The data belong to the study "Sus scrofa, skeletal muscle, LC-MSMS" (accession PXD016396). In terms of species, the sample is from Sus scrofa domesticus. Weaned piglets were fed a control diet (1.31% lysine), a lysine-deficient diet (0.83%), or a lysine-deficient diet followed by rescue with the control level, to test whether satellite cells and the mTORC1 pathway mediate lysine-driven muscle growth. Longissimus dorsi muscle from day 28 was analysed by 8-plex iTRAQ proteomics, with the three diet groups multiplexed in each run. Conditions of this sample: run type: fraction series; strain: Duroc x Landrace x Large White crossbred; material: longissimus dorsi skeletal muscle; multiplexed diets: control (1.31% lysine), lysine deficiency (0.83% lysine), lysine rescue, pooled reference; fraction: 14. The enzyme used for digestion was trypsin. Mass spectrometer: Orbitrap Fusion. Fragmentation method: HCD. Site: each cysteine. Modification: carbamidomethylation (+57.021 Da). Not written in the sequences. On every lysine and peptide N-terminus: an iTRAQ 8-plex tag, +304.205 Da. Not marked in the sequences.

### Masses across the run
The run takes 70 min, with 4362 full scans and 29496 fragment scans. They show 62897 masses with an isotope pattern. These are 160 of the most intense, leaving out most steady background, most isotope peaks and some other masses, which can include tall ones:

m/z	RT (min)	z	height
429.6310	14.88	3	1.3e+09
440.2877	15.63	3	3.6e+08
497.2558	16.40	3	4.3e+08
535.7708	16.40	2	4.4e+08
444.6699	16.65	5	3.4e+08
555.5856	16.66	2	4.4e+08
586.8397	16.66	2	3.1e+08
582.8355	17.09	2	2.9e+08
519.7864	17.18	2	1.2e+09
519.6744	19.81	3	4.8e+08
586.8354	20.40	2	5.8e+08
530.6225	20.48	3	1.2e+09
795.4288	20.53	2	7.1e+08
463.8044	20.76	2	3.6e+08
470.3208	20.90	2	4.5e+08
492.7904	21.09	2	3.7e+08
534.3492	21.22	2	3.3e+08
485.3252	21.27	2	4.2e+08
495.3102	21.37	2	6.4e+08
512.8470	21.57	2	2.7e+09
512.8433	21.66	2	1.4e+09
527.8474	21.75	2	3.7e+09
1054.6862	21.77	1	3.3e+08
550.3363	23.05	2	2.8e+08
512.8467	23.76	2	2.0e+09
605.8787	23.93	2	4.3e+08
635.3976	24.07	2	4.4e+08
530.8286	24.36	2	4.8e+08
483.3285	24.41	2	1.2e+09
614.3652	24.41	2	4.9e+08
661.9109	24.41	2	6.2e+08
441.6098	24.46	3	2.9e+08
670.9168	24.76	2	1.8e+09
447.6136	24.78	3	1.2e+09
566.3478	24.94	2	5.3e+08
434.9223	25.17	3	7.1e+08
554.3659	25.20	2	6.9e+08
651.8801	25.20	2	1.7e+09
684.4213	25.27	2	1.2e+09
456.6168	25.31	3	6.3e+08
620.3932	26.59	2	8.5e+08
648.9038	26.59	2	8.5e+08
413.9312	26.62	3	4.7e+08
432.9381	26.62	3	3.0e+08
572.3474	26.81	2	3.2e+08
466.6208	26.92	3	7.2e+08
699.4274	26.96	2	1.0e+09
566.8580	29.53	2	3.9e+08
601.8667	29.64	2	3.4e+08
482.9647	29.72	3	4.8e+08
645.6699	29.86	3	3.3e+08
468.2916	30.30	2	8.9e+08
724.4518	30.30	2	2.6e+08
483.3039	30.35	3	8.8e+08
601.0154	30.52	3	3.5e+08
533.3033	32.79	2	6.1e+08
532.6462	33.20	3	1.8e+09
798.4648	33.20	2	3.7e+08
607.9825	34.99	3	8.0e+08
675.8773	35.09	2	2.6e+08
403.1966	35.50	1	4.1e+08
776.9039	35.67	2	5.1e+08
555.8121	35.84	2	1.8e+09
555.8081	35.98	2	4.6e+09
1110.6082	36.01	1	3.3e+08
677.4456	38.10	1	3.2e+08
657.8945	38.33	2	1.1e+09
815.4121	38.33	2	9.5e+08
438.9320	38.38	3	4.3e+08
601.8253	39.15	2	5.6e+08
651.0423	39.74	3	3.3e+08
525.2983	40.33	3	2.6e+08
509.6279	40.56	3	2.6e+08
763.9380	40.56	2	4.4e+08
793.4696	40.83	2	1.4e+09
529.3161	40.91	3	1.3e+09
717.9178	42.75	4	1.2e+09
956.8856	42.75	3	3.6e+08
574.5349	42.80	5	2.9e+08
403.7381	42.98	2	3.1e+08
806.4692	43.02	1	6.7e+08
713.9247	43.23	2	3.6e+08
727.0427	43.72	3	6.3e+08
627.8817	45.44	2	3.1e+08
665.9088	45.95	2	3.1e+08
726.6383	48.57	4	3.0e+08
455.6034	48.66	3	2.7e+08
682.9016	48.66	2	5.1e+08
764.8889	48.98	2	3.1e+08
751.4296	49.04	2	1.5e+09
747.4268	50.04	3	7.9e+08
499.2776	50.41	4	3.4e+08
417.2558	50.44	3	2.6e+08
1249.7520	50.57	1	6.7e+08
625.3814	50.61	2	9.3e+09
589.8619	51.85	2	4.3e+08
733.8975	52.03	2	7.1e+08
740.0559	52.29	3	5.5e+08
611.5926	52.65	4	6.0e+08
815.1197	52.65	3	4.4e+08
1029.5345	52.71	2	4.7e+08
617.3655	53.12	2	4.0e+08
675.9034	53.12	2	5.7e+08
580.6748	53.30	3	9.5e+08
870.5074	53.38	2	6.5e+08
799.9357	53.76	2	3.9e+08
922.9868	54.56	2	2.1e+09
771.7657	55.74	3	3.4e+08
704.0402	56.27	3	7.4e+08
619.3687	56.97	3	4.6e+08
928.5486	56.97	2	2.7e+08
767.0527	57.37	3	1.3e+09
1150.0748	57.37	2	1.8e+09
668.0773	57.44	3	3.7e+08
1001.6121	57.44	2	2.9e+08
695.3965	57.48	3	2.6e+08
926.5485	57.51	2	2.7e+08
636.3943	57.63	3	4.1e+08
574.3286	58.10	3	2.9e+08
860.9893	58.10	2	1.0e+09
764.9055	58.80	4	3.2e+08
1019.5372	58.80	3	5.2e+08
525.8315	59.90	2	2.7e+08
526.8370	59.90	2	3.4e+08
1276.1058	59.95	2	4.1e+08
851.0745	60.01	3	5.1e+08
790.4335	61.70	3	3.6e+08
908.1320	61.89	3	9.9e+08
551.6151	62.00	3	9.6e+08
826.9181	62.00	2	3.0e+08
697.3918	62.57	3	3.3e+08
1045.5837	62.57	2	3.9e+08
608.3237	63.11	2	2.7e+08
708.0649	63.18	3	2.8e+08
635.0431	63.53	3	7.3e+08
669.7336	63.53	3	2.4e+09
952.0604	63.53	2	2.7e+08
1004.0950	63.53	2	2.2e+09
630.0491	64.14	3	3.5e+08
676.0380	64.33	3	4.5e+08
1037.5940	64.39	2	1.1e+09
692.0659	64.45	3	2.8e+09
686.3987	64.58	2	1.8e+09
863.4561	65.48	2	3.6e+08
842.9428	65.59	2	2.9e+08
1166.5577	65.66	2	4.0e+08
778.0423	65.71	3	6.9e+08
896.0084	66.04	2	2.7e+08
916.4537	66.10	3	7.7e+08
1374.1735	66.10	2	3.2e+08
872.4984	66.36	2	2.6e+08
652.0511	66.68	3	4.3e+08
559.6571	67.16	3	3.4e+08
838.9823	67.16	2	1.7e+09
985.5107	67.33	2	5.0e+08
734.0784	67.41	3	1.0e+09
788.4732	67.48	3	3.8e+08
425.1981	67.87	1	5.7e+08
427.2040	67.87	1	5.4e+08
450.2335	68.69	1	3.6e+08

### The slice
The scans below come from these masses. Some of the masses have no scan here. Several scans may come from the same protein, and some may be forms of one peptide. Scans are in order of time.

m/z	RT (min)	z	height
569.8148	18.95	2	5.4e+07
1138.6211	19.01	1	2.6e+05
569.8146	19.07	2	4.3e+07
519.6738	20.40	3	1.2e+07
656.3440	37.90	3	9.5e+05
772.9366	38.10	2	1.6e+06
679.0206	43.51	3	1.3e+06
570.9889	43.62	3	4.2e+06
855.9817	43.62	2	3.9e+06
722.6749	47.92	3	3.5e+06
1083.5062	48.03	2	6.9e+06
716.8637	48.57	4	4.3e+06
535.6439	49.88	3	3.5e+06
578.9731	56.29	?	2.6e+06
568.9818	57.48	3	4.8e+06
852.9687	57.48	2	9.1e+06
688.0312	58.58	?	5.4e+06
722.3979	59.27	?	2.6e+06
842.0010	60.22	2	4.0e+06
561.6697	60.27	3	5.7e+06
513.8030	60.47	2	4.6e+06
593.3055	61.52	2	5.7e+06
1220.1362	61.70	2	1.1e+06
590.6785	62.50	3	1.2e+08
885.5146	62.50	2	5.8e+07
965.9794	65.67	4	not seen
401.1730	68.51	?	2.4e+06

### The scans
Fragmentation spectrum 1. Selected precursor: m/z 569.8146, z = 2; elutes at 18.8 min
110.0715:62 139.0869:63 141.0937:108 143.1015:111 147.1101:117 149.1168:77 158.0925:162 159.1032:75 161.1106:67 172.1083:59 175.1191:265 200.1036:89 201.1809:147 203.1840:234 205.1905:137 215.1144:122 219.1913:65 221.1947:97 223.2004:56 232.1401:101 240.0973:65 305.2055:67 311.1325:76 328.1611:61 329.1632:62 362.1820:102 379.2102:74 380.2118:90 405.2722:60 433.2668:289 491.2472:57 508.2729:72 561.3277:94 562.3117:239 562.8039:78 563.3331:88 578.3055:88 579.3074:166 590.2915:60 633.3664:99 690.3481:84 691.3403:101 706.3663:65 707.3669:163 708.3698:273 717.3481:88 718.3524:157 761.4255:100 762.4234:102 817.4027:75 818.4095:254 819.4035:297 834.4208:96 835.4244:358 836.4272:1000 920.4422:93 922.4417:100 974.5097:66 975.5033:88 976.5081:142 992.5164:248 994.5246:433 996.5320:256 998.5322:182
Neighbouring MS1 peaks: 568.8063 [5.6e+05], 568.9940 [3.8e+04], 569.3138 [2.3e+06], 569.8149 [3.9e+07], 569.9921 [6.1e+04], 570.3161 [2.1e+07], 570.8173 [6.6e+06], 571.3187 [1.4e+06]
Peptide call: QQAQFGR, probability 98%
Source protein: Serotransferrin (TF, P09571)
Fragment assignments: [(158.09, "y1-NH3"), (175.12, "y1"), (215.11, "y2-NH3"), (232.14, "y2"), (362.18, "y3-NH3"), (379.21, "y3"), (405.27, "a1"), (433.27, "b1"), (561.33, "b2"), (578.31, "y5"), (706.37, "y6")]

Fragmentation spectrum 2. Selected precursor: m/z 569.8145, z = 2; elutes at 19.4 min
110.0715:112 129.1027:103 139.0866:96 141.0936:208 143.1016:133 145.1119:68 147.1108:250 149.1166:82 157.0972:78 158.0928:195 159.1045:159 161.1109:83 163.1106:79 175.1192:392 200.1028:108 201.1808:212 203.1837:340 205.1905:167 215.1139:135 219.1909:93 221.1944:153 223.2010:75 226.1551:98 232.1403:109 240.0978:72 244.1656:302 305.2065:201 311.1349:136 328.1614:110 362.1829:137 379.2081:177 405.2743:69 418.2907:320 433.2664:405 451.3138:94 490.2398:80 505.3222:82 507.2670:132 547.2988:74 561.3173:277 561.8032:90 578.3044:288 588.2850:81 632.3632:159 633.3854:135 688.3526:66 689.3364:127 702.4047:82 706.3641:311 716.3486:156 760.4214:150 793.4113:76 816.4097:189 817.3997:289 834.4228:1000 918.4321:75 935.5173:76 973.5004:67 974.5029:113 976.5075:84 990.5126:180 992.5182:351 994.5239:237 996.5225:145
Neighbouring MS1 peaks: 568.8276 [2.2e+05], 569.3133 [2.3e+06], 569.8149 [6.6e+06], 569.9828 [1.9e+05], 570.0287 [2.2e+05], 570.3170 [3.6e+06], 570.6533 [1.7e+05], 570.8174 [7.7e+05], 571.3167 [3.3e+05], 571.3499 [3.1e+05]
Same precursor as scan 1. Shared peaks include that scan's b1, y1, y2, y3, y5 and y6.
Peptide call: QQAQFGR, probability 99%
Source protein: Serotransferrin (TF, P09571)
Fragment assignments: [(158.09, "y1-NH3"), (175.12, "y1"), (215.11, "y2-NH3"), (232.14, "y2"), (328.16, "int. QAQ"), (362.18, "y3-NH3"), (379.21, "y3"), (405.27, "a1"), (433.27, "b1"), (490.24, "y4-NH3"), (507.27, "y4"), (578.30, "y5"), (632.36, "b3"), (689.34, "y6-NH3"), (706.36, "y6"), (760.42, "b4")]

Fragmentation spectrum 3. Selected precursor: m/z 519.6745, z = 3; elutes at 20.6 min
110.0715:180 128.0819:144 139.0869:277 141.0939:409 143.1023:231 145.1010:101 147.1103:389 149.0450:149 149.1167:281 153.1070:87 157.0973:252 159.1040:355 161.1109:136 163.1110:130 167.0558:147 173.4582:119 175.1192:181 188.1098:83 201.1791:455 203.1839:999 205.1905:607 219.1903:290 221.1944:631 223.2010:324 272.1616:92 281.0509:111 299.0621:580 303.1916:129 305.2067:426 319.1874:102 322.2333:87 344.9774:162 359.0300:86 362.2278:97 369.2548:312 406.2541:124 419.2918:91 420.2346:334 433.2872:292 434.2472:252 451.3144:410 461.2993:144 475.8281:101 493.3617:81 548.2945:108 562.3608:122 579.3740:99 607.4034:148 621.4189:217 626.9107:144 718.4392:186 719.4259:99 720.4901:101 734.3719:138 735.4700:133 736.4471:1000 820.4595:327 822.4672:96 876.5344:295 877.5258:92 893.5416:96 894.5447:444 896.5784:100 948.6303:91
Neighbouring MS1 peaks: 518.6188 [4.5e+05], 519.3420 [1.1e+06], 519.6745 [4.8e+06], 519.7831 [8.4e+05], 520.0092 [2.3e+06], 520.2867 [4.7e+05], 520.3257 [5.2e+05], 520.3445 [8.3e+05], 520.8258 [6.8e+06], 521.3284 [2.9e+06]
Peptide call: no reliable match

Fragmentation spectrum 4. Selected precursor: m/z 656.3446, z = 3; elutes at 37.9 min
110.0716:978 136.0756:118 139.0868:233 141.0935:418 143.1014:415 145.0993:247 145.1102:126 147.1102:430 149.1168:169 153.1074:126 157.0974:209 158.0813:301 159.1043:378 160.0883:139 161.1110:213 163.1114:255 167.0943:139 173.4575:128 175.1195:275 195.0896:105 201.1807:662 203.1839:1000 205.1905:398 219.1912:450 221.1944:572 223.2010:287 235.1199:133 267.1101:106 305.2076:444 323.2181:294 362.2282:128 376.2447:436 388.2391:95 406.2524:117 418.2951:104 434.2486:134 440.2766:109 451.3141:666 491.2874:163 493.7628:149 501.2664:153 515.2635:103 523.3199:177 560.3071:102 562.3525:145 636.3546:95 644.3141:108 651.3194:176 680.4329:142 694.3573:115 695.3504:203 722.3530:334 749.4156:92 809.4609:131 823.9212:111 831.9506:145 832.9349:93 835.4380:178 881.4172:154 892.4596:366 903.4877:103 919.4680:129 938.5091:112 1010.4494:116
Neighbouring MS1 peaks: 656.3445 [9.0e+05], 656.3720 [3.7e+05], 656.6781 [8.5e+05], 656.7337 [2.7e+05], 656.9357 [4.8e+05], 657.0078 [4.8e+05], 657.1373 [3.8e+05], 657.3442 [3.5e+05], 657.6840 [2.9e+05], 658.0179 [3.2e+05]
Peptide call: WCAIGHEETQK, probability 99%
Source protein: Serotransferrin (TF, P09571)
Fragment assignments: [(110.07, "H immonium"), (451.31, "y1"), (491.29, "b1"), (515.26, "b6²⁺"), (562.35, "y2-NH3"), (644.31, "b8²⁺"), (651.32, "b2"), (680.43, "y3"), (694.36, "a3"), (722.35, "b3"), (809.46, "y4"), (835.44, "b4"), (892.46, "b5"), (938.51, "y5")]

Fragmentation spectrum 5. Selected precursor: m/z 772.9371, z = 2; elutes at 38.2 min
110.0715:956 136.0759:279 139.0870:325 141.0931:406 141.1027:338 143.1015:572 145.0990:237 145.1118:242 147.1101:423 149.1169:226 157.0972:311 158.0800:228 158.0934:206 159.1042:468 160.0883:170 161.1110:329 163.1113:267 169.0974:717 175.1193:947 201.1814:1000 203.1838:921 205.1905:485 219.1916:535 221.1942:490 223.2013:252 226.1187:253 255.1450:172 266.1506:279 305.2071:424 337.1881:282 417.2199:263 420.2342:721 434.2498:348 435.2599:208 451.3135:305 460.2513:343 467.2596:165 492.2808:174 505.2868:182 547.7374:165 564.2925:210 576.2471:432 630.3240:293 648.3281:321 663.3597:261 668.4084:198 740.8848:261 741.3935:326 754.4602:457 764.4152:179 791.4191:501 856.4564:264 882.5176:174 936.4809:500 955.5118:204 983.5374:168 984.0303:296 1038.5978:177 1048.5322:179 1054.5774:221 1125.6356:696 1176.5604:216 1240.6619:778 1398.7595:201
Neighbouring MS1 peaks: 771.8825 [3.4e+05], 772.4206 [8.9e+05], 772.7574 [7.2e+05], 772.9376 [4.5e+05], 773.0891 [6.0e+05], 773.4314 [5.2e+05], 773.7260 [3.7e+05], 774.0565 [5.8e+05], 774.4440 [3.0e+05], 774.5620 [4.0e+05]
Peptide call: DSGVQPQLQIR, probability 99%
Source protein: Hypoxia up-regulated protein 1 (HYOU1, A0A8D1FU70)
Fragment assignments: [(158.09, "y1-NH3"), (175.12, "y1"), (420.23, "b1"), (467.26, "int. QPQL"), (564.29, "b3"), (663.36, "b4"), (754.46, "y6"), (764.42, "precursor-NH3²⁺"), (791.42, "b5"), (882.52, "y7"), (1038.60, "y9"), (1125.64, "y10"), (1240.66, "b9-NH3")]

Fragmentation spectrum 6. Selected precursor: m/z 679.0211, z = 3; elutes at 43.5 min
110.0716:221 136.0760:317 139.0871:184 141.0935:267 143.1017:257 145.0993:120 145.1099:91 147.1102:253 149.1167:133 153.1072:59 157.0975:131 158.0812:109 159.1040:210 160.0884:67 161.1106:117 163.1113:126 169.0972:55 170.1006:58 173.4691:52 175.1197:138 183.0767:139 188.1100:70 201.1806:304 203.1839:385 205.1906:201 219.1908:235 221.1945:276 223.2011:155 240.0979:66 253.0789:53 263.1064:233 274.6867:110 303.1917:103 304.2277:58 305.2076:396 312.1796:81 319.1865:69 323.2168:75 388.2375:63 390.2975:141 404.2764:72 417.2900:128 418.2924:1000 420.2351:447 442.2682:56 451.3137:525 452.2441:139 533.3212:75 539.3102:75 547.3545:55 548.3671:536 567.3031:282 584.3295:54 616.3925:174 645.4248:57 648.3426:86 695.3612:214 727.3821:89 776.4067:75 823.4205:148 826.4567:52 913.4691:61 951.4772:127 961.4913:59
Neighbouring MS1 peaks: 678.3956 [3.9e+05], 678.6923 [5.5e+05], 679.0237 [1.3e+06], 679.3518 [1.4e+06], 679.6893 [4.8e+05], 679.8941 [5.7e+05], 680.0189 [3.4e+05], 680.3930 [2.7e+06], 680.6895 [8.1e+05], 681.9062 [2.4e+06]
Peptide call: DFQQQMQNYPK, probability 99%
Source protein: Tetraspanin (CD63, A0A0B8RZP2)
Fragment assignments: [(136.08, "Y immonium"), (274.69, "y2²⁺"), (305.21, "intact tag"), (420.24, "b1"), (451.31, "y1"), (539.31, "a2"), (548.37, "y2"), (567.30, "b2"), (695.36, "b3"), (823.42, "b4"), (951.48, "b5")]

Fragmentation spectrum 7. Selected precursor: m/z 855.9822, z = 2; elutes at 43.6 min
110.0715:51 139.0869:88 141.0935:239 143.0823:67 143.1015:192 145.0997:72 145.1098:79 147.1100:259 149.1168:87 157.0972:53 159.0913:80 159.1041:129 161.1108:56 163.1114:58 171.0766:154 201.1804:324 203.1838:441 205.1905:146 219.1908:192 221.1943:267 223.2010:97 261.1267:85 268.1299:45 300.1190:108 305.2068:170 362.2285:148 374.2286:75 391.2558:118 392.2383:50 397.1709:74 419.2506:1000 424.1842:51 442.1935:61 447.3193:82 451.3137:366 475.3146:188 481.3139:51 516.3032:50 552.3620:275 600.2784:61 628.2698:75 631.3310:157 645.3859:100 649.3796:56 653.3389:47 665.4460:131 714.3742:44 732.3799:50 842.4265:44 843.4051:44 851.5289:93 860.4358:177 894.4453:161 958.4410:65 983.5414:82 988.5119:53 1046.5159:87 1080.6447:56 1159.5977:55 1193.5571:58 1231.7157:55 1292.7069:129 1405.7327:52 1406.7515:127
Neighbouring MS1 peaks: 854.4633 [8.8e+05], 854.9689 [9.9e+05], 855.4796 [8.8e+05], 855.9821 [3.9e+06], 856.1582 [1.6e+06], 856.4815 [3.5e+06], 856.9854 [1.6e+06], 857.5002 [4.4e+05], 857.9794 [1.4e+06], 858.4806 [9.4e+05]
Peptide call: NPDTQWITK, probability 99%
Source protein: Large ribosomal subunit protein eL15 (RPL15, P79324)
Fragment assignments: [(159.09, "W immonium"), (391.26, "a1"), (419.25, "b1"), (442.19, "int. PDTQ"), (451.31, "y1"), (516.30, "b2"), (552.36, "y2"), (628.27, "int. PDTQW"), (631.33, "b3"), (665.45, "y3"), (714.37, "b4-H2O"), (732.38, "b4"), (842.43, "b5-H2O"), (843.41, "b5-NH3"), (851.53, "y4"), (860.44, "b5"), (1046.52, "b6"), (1159.60, "b7"), (1292.71, "y8")]

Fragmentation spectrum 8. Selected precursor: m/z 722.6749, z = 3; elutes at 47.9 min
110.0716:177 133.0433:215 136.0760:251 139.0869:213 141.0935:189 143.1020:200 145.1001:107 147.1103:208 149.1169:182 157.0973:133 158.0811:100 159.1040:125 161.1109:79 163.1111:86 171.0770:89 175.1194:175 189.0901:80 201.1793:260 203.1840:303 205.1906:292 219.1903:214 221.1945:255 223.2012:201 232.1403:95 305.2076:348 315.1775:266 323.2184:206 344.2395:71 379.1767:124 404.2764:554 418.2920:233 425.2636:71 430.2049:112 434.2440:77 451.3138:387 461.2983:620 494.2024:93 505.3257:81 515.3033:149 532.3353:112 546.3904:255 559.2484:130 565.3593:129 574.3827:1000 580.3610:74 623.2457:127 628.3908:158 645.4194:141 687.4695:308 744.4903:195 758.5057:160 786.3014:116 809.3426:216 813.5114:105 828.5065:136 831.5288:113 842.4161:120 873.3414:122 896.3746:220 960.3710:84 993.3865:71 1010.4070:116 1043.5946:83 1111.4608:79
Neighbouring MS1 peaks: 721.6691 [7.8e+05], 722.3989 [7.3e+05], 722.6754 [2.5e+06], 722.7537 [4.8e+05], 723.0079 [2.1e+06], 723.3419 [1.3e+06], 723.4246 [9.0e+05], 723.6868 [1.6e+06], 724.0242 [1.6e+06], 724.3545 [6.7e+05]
Peptide call: VGLIGSCTNSSYEDM[+15.9949]GR, probability 99%
Source protein: Aconitate hydratase, mitochondrial (ACO2, P16276)
Fragment assignments: [(133.04, "C(cam) immonium"), (136.08, "Y immonium"), (175.12, "y1"), (232.14, "y2"), (315.18, "y3-CH4SO"), (379.18, "y3"), (404.28, "b1"), (430.20, "y4-CH4SO"), (461.30, "b2"), (494.20, "y4"), (546.39, "a3"), (559.25, "y5-CH4SO"), (574.38, "b3"), (623.25, "y5"), (687.47, "b4"), (744.49, "b5"), (786.30, "y6"), (809.34, "y7-CH4SO"), (813.51, "b6-H2O"), (831.53, "b6"), (873.34, "y7"), (896.37, "y8-CH4SO"), (960.37, "y8"), (1111.46, "y10-CH4SO")]

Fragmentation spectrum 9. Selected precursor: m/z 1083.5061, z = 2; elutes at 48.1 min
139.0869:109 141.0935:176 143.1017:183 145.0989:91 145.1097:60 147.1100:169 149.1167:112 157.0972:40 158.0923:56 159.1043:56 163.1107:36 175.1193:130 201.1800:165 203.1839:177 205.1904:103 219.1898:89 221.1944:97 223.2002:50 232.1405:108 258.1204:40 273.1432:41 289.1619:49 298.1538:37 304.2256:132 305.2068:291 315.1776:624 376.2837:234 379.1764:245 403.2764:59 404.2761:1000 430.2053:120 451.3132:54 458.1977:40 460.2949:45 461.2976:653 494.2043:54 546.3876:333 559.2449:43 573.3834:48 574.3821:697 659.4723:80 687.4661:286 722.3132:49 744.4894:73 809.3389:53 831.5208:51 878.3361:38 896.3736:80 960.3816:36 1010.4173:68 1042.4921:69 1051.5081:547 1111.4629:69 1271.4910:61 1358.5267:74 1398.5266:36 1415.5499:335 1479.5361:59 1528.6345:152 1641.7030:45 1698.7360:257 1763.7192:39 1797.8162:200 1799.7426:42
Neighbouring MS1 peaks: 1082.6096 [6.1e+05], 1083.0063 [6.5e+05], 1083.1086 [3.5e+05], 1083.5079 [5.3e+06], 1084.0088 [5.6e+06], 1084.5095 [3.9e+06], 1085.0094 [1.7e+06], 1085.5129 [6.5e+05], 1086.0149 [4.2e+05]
The same neutral mass as scan 8, in a different charge state and at about the same time. Shared peaks include scan 8's b4, b5, b6, y1, y2, y3, y4 and y8.
Peptide call: VGLIGSCTNSSYEDM[+15.9949]GR, probability 99%
Source protein: Aconitate hydratase, mitochondrial (ACO2, P16276)
Fragment assignments: [(158.09, "y1-NH3"), (175.12, "y1"), (232.14, "y2"), (315.18, "y3-CH4SO"), (376.28, "a1"), (379.18, "y3"), (404.28, "b1"), (430.21, "y4-CH4SO"), (461.30, "b2"), (494.20, "y4"), (546.39, "a3"), (559.24, "y5-CH4SO"), (574.38, "b3"), (659.47, "a4"), (687.47, "b4"), (744.49, "b5"), (809.34, "y7-CH4SO"), (831.52, "b6"), (896.37, "y8-CH4SO"), (960.38, "y8"), (1010.42, "y9-CH4SO"), (1051.51, "precursor-CH4SO²⁺"), (1111.46, "y10-CH4SO"), (1271.49, "y11-CH4SO"), (1358.53, "y12-CH4SO"), (1415.55, "y13-CH4SO"), (1479.54, "y13"), (1528.63, "y14-CH4SO"), (1641.70, "y15-CH4SO"), (1698.74, "y16-CH4SO")]

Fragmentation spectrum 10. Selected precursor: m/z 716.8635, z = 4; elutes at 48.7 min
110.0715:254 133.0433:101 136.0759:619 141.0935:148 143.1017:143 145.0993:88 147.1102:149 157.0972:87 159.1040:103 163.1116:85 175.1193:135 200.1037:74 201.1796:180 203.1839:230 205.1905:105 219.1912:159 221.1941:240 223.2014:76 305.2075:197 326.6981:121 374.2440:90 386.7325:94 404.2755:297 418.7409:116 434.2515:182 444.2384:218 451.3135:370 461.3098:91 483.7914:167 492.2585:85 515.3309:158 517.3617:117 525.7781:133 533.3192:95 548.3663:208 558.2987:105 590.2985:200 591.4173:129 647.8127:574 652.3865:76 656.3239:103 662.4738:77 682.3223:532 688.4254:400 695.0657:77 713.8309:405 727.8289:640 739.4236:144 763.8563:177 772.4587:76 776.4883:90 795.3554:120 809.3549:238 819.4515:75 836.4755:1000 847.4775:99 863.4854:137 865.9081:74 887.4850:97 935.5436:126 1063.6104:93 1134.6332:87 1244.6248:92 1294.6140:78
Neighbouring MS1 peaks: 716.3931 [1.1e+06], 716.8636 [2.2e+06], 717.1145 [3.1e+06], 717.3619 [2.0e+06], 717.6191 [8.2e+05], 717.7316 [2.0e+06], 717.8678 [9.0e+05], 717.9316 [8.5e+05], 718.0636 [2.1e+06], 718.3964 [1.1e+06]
Peptide call: RPVDDYEN[+0.9840]CYLAQVPSHAVVAR, probability 99%
Source protein: Serotransferrin (TF, P09571) (or a close relative)
Fragment assignments: [(110.07, "H immonium"), (133.04, "C(cam) immonium"), (136.08, "Y immonium"), (175.12, "y1"), (200.10, "int. AQ"), (326.70, "y6²⁺"), (386.73, "b4²⁺"), (418.74, "y8²⁺"), (461.31, "b1"), (492.26, "int. PSHAV"), (515.33, "y5"), (525.78, "b6²⁺"), (590.30, "b7²⁺"), (647.81, "b8²⁺"), (652.39, "y6"), (727.83, "b9²⁺"), (739.42, "y7"), (772.46, "b4"), (809.35, "b10²⁺"), (819.45, "y8-NH3"), (836.48, "y8"), (865.91, "b11²⁺"), (887.49, "b5"), (935.54, "y9"), (1063.61, "y10"), (1134.63, "y11"), (1294.61, "b8")]

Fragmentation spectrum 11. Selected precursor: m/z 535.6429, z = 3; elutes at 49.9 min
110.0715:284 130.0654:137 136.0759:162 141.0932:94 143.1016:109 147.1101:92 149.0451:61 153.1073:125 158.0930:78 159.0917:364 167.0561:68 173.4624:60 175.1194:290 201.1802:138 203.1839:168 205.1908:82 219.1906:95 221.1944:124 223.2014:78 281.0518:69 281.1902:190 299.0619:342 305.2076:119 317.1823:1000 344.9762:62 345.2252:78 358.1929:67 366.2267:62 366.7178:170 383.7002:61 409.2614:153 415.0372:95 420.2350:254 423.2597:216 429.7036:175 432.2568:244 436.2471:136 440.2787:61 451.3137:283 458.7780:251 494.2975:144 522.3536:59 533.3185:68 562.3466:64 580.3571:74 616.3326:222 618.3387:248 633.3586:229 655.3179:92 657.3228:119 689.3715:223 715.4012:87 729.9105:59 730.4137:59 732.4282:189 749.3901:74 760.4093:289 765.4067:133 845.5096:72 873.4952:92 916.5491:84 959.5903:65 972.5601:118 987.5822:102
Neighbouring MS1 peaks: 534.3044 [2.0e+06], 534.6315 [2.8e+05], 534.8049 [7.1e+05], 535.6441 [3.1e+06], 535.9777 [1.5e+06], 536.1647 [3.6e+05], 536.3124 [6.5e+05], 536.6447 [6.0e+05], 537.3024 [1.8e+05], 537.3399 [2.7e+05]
Peptide call: RGDVLAAWSGIR, probability 99%
Source protein: Glycerol-3-phosphate dehydrogenase (GPD2, A0A286ZKW5)
Fragment assignments: [(158.09, "y1-NH3"), (159.09, "W immonium"), (175.12, "y1"), (317.18, "b3²⁺"), (345.23, "y3"), (366.72, "b4²⁺"), (423.26, "b5²⁺"), (432.26, "y4"), (458.78, "b6²⁺"), (494.30, "b7²⁺"), (616.33, "b3-NH3"), (618.34, "y5"), (633.36, "b3"), (689.37, "y6"), (715.40, "b4-NH3"), (732.43, "b4"), (760.41, "y7"), (845.51, "b5"), (873.50, "y8"), (916.55, "b6"), (959.59, "a7"), (972.56, "y9"), (987.58, "b7")]

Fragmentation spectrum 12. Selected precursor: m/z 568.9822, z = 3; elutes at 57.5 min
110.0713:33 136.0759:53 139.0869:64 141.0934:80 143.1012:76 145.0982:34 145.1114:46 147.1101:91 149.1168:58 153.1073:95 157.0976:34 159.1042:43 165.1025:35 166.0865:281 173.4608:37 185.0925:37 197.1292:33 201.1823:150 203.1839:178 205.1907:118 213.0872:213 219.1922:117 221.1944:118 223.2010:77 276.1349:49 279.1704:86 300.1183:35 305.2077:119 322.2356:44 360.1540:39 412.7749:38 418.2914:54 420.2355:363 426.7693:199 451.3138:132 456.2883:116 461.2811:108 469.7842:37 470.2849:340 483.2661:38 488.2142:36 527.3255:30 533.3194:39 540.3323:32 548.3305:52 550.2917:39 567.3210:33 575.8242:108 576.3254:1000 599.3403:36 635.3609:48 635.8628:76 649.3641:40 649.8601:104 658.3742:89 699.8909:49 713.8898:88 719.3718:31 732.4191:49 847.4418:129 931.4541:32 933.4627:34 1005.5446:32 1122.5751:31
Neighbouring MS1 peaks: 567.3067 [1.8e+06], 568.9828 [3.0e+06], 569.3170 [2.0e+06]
Peptide call: DKSPDFQLF, probability 99%
Source protein: Serotransferrin (TF, P09571)
Fragment assignments: [(157.10, "int. SP-CO"), (166.09, "y1"), (185.09, "int. SP"), (213.09, "int. PD"), (276.13, "int. FQ"), (279.17, "y2"), (300.12, "int. SPD"), (360.15, "int. PDF"), (420.24, "b1"), (426.77, "b2²⁺"), (461.28, "b3-H2O²⁺"), (470.28, "b3²⁺"), (488.21, "int. PDFQ"), (567.32, "b5-H2O²⁺"), (576.33, "b5²⁺"), (649.86, "b6²⁺"), (713.89, "b7²⁺"), (732.42, "int. KSPD")]

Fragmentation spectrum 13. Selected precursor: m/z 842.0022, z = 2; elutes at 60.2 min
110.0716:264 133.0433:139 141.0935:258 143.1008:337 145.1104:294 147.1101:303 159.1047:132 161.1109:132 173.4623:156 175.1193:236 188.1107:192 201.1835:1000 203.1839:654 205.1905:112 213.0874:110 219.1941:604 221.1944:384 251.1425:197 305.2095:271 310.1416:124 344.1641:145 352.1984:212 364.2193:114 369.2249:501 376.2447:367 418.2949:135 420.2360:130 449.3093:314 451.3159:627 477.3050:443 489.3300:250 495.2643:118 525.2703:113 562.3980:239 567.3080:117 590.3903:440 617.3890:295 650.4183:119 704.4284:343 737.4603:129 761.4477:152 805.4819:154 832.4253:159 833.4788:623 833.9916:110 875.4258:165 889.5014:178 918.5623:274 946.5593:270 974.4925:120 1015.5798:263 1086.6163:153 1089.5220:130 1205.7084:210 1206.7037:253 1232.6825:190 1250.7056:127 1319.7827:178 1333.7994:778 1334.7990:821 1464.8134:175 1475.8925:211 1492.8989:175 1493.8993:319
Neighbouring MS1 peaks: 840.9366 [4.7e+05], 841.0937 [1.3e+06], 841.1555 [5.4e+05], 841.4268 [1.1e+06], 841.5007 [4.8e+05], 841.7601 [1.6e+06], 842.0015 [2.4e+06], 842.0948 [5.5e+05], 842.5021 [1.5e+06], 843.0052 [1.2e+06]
Peptide call: LATERSAAQK, probability 98%
Source protein: Myosin-11 (A0A480XQF0)
Fragment assignments: [(305.21, "intact tag"), (418.29, "b1"), (451.32, "y1"), (489.33, "b2"), (650.42, "y3"), (704.43, "y4-NH3"), (833.48, "precursor-NH3²⁺"), (946.56, "y6-H2O"), (1015.58, "b7-H2O"), (1086.62, "b8-H2O"), (1232.68, "b9")]

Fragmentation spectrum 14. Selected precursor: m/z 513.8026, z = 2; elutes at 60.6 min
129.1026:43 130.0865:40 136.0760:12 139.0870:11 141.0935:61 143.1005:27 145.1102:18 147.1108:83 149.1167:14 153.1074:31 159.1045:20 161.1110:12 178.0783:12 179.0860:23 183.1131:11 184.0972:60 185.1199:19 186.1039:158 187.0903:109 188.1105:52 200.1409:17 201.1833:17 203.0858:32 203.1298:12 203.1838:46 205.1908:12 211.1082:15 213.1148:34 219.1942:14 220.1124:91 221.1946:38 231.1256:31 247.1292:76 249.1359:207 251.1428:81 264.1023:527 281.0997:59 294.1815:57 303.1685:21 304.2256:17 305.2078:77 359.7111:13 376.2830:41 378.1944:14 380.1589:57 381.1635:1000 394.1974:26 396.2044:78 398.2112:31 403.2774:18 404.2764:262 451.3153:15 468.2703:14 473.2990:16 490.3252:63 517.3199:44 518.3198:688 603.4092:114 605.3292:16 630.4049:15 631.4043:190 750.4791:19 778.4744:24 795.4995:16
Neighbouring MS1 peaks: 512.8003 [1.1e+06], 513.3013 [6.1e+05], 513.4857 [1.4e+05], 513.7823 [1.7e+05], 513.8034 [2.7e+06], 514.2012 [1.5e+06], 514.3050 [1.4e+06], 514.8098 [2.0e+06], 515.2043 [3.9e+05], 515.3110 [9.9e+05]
Peptide call: no reliable match

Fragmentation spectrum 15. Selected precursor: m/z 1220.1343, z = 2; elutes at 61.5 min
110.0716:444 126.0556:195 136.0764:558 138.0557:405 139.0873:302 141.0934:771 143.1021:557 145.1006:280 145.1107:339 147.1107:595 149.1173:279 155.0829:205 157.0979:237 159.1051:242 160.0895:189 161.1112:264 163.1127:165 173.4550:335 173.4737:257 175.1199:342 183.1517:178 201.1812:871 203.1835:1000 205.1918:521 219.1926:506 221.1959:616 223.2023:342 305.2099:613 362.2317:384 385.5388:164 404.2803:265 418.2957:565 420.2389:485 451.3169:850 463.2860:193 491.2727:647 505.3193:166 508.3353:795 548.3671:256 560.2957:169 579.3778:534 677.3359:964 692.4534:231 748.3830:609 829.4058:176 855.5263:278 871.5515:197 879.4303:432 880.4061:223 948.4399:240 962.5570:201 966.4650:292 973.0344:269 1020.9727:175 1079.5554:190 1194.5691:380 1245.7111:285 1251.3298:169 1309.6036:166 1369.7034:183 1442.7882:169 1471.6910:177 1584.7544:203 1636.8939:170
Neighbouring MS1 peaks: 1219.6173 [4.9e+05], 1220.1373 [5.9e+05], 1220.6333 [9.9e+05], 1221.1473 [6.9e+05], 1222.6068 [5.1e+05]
Peptide call: GEADAMSLDGGYIYIAGK, probability 60%; GEADAMSLDGGYLYIAGK, probability 35%
Mass alone cannot separate the I and L versions.
Source protein: Serotransferrin (TF, P09571)
Fragment assignments for the first candidate: [(136.08, "Y immonium"), (362.23, "b1"), (451.32, "y1"), (463.29, "a2"), (491.27, "b2"), (508.34, "y2"), (579.38, "y3"), (677.34, "b4"), (692.45, "y4"), (748.38, "b5"), (855.53, "y5"), (879.43, "b6"), (948.44, "b7-H2O"), (966.47, "b7"), (1079.56, "b8"), (1194.57, "b9"), (1245.71, "y9"), (1471.69, "b12"), (1584.75, "b13")]

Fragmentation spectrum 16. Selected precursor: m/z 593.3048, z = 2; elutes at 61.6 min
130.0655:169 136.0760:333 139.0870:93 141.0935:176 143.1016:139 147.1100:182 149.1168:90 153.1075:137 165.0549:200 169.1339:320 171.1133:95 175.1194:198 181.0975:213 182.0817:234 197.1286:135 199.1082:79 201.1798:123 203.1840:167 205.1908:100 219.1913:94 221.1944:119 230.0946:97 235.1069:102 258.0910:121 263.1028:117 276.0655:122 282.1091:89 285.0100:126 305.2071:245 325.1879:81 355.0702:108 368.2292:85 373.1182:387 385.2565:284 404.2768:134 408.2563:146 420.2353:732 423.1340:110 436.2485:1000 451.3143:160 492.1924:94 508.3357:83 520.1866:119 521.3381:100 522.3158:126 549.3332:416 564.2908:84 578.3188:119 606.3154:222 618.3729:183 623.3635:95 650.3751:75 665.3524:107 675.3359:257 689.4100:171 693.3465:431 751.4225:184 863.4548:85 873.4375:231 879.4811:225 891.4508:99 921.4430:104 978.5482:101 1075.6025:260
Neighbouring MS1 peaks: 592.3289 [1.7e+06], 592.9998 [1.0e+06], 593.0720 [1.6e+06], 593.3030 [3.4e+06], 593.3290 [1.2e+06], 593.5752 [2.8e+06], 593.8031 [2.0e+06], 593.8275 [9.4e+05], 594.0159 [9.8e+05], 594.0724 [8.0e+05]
Peptide call: DWSPTLY, probability 95%
Source protein: Glycerol-3-phosphate dehydrogenase (GPD2, A0A286ZKW5)
Fragment assignments: [(136.08, "Y immonium"), (182.08, "y1"), (420.24, "b1"), (578.32, "a2"), (606.32, "b2"), (665.35, "a3"), (675.34, "b3-H2O"), (693.35, "b3"), (863.45, "a5"), (873.44, "b5-H2O"), (891.45, "b5")]

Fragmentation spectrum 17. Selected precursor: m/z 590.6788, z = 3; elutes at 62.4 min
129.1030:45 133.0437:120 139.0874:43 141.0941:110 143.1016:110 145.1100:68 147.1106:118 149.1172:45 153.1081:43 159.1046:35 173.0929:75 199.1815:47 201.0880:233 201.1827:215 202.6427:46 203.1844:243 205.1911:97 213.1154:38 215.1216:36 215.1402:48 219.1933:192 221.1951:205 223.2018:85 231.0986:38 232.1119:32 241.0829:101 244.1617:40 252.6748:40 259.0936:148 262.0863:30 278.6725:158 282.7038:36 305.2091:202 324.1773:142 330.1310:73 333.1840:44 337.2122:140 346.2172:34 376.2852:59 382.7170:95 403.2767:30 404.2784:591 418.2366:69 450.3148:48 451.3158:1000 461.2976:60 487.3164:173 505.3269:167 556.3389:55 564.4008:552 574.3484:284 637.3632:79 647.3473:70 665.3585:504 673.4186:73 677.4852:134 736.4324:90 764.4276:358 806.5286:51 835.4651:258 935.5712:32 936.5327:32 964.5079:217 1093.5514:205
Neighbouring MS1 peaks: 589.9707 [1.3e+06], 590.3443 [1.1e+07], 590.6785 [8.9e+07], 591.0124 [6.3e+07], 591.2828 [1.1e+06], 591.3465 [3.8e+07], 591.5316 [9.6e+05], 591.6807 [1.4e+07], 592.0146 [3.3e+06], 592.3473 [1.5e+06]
Peptide call: VTCVAEELLK, probability 99%
Source protein: Serotransferrin (TF, P09571)
Fragment assignments: [(133.04, "C(cam) immonium"), (173.09, "int. AE-CO"), (201.09, "int. AE"), (231.10, "int. EE-CO"), (241.08, "int. EE-H2O"), (259.09, "int. EE"), (262.09, "int. TC"), (282.70, "y2²⁺"), (330.13, "int. AEE"), (376.29, "a1"), (404.28, "b1"), (451.32, "y1"), (487.32, "b2-H2O"), (505.33, "b2"), (564.40, "y2"), (637.36, "a3"), (647.35, "b3-H2O"), (665.36, "b3"), (677.49, "y3"), (736.43, "a4"), (764.43, "b4"), (806.53, "y4"), (835.47, "b5"), (935.57, "y5"), (964.51, "b6"), (1093.55, "b7")]

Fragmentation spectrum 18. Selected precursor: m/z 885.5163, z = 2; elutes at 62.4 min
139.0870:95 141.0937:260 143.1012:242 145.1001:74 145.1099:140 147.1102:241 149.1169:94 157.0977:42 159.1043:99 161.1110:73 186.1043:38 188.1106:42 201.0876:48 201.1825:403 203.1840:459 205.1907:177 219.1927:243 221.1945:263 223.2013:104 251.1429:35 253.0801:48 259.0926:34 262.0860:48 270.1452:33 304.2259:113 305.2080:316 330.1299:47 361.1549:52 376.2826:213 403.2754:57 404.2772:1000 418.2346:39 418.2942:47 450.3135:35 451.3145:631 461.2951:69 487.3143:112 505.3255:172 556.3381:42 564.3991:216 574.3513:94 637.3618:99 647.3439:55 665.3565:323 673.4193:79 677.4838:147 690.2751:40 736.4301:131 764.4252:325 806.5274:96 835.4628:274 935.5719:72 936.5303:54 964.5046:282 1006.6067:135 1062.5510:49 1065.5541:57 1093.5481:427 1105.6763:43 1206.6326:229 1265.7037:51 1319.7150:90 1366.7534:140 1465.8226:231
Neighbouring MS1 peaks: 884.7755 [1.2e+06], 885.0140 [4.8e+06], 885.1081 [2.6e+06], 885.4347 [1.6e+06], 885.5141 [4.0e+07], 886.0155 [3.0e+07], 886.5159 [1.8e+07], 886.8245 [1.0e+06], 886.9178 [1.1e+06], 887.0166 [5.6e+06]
Same neutral mass as scan 17, at another charge and at about the same time. Recurring here: scan 17's b5, b6, b7, y1, y2, y3, y4 and y5.
Peptide call: VTCVAEELLK, probability 99%
Source protein: Serotransferrin (TF, P09571)
Fragment assignments: [(201.09, "int. AE"), (259.09, "int. EE"), (262.09, "int. TC"), (330.13, "int. AEE"), (361.15, "int. TCV"), (376.28, "a1"), (404.28, "b1"), (451.31, "y1"), (487.31, "b2-H2O"), (505.33, "b2"), (564.40, "y2"), (637.36, "a3"), (647.34, "b3-H2O"), (665.36, "b3"), (677.48, "y3"), (736.43, "a4"), (764.43, "b4"), (806.53, "y4"), (835.46, "b5"), (935.57, "y5"), (964.50, "b6"), (1006.61, "y6"), (1065.55, "a7"), (1093.55, "b7"), (1105.68, "y7"), (1206.63, "b8"), (1265.70, "y8"), (1319.72, "b9"), (1366.75, "y9")]

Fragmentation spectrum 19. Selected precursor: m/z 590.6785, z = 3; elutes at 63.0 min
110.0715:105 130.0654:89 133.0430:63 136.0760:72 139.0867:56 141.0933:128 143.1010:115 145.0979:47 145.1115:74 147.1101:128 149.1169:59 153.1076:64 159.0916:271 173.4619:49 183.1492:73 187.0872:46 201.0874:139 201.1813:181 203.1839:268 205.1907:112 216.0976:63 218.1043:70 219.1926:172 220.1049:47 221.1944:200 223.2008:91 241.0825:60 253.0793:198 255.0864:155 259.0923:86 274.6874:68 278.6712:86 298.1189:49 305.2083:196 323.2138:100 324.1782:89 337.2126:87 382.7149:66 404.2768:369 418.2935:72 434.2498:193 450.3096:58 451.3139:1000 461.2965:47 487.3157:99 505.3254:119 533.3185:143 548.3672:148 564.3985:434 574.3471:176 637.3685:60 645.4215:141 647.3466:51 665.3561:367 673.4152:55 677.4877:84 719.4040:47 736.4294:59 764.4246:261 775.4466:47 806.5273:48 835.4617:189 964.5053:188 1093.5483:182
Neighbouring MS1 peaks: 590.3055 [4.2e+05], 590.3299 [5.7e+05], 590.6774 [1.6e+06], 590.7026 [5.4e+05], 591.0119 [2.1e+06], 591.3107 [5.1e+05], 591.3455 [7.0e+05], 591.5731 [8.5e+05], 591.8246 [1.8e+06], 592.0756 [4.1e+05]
Same precursor as scan 17. Recurring here: that scan's b4, b5, b6, b7, y1, y2, y3 and y4.
Peptide call: VTCVAEELLK, probability 99%
Source protein: Serotransferrin (TF, P09571)
Fragment assignments: [(133.04, "C(cam) immonium"), (404.28, "b1"), (451.31, "y1"), (487.32, "b2-H2O"), (505.33, "b2"), (564.40, "y2"), (637.37, "a3"), (647.35, "b3-H2O"), (665.36, "b3"), (677.49, "y3"), (736.43, "a4"), (764.42, "b4"), (806.53, "y4"), (835.46, "b5"), (964.51, "b6"), (1093.55, "b7")]

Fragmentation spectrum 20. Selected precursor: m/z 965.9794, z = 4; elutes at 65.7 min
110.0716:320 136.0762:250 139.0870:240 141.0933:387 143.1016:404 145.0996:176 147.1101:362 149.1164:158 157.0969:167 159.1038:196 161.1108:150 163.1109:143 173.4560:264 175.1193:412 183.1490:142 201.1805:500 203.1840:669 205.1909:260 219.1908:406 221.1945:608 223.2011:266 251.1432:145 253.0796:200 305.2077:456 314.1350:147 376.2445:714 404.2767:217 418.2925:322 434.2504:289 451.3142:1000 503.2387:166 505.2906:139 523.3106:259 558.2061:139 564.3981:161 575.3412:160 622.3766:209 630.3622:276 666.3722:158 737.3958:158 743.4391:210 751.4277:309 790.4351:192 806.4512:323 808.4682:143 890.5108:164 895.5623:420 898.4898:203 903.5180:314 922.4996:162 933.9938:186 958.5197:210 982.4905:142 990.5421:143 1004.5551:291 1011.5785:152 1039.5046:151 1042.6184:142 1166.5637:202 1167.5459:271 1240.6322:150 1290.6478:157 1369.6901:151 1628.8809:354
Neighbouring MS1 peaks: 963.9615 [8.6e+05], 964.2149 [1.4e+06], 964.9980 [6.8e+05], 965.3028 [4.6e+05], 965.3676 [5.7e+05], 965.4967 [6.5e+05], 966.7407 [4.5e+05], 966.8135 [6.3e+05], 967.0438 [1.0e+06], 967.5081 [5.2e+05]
Peptide call: M[+15.9949]TIAGTTDTPTDVTNHPIPSEEDINFILNEVR, probability 60%
Source protein: Glycerol-3-phosphate dehydrogenase (GPD2, A0A286ZKW5), if the peptide is right
Fragment assignments: [(110.07, "H immonium"), (175.12, "y1"), (630.36, "y5"), (666.37, "b3"), (743.44, "y6"), (890.51, "y7"), (933.99, "y16-H2O²⁺"), (1004.56, "y8")]

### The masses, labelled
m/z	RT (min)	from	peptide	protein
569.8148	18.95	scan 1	QQAQFGR	TF
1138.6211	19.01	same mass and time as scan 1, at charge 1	QQAQFGR	TF
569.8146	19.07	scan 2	QQAQFGR	TF
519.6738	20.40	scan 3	unlabelled	-
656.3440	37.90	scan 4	WCAIGHEETQK	TF
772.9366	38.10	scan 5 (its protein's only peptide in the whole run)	DSGVQPQLQIR	HYOU1 (rests on one peptide)
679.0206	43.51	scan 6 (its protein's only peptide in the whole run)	DFQQQMQNYPK	CD63 (rests on one peptide)
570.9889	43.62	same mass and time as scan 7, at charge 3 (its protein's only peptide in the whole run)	NPDTQWITK	RPL15 (rests on one peptide)
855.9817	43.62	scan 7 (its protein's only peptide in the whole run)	NPDTQWITK	RPL15 (rests on one peptide)
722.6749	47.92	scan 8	VGLIGSCTNSSYEDM[+15.9949]GR	ACO2
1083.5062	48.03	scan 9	VGLIGSCTNSSYEDM[+15.9949]GR	ACO2
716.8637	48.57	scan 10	RPVDDYEN[+0.9840]CYLAQVPSHAVVAR	TF (or a close relative)
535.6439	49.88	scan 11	RGDVLAAWSGIR	GPD2
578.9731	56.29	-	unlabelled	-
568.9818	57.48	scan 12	DKSPDFQLF	TF
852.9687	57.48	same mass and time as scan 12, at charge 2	DKSPDFQLF	TF
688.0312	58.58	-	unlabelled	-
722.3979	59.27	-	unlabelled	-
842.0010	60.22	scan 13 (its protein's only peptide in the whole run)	LATERSAAQK	Myosin-11 (A0A480XQF0) (rests on one peptide)
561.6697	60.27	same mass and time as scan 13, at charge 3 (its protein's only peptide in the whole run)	LATERSAAQK	Myosin-11 (A0A480XQF0) (rests on one peptide)
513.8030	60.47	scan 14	unlabelled	-
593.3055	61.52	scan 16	DWSPTLY	GPD2
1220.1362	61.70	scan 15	GEADAMSLDGGYIYIAGK (I or L uncertain)	TF
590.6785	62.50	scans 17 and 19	VTCVAEELLK	TF
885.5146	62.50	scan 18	VTCVAEELLK	TF
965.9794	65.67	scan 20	M[+15.9949]TIAGTTDTPTDVTNHPIPSEEDINFILNEVR (uncertain)	GPD2, if the peptide is right
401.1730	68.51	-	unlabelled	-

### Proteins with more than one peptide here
- Scans 1, 2, 4, 10, 12, 15, 17, 18 and 19: 6 peptides of Serotransferrin (TF, P09571). These scans cover residues 237-258, 281-289, 348-358, 388-405 and 603-619 of its 696 residues. 1 of the peptides could also come from a close relative.
- Scans 11 and 16: 2 peptides of Glycerol-3-phosphate dehydrogenase (GPD2, A0A286ZKW5). These scans cover residues 443-454 and 526-532 of its 779 residues. Scan 20 may belong here too.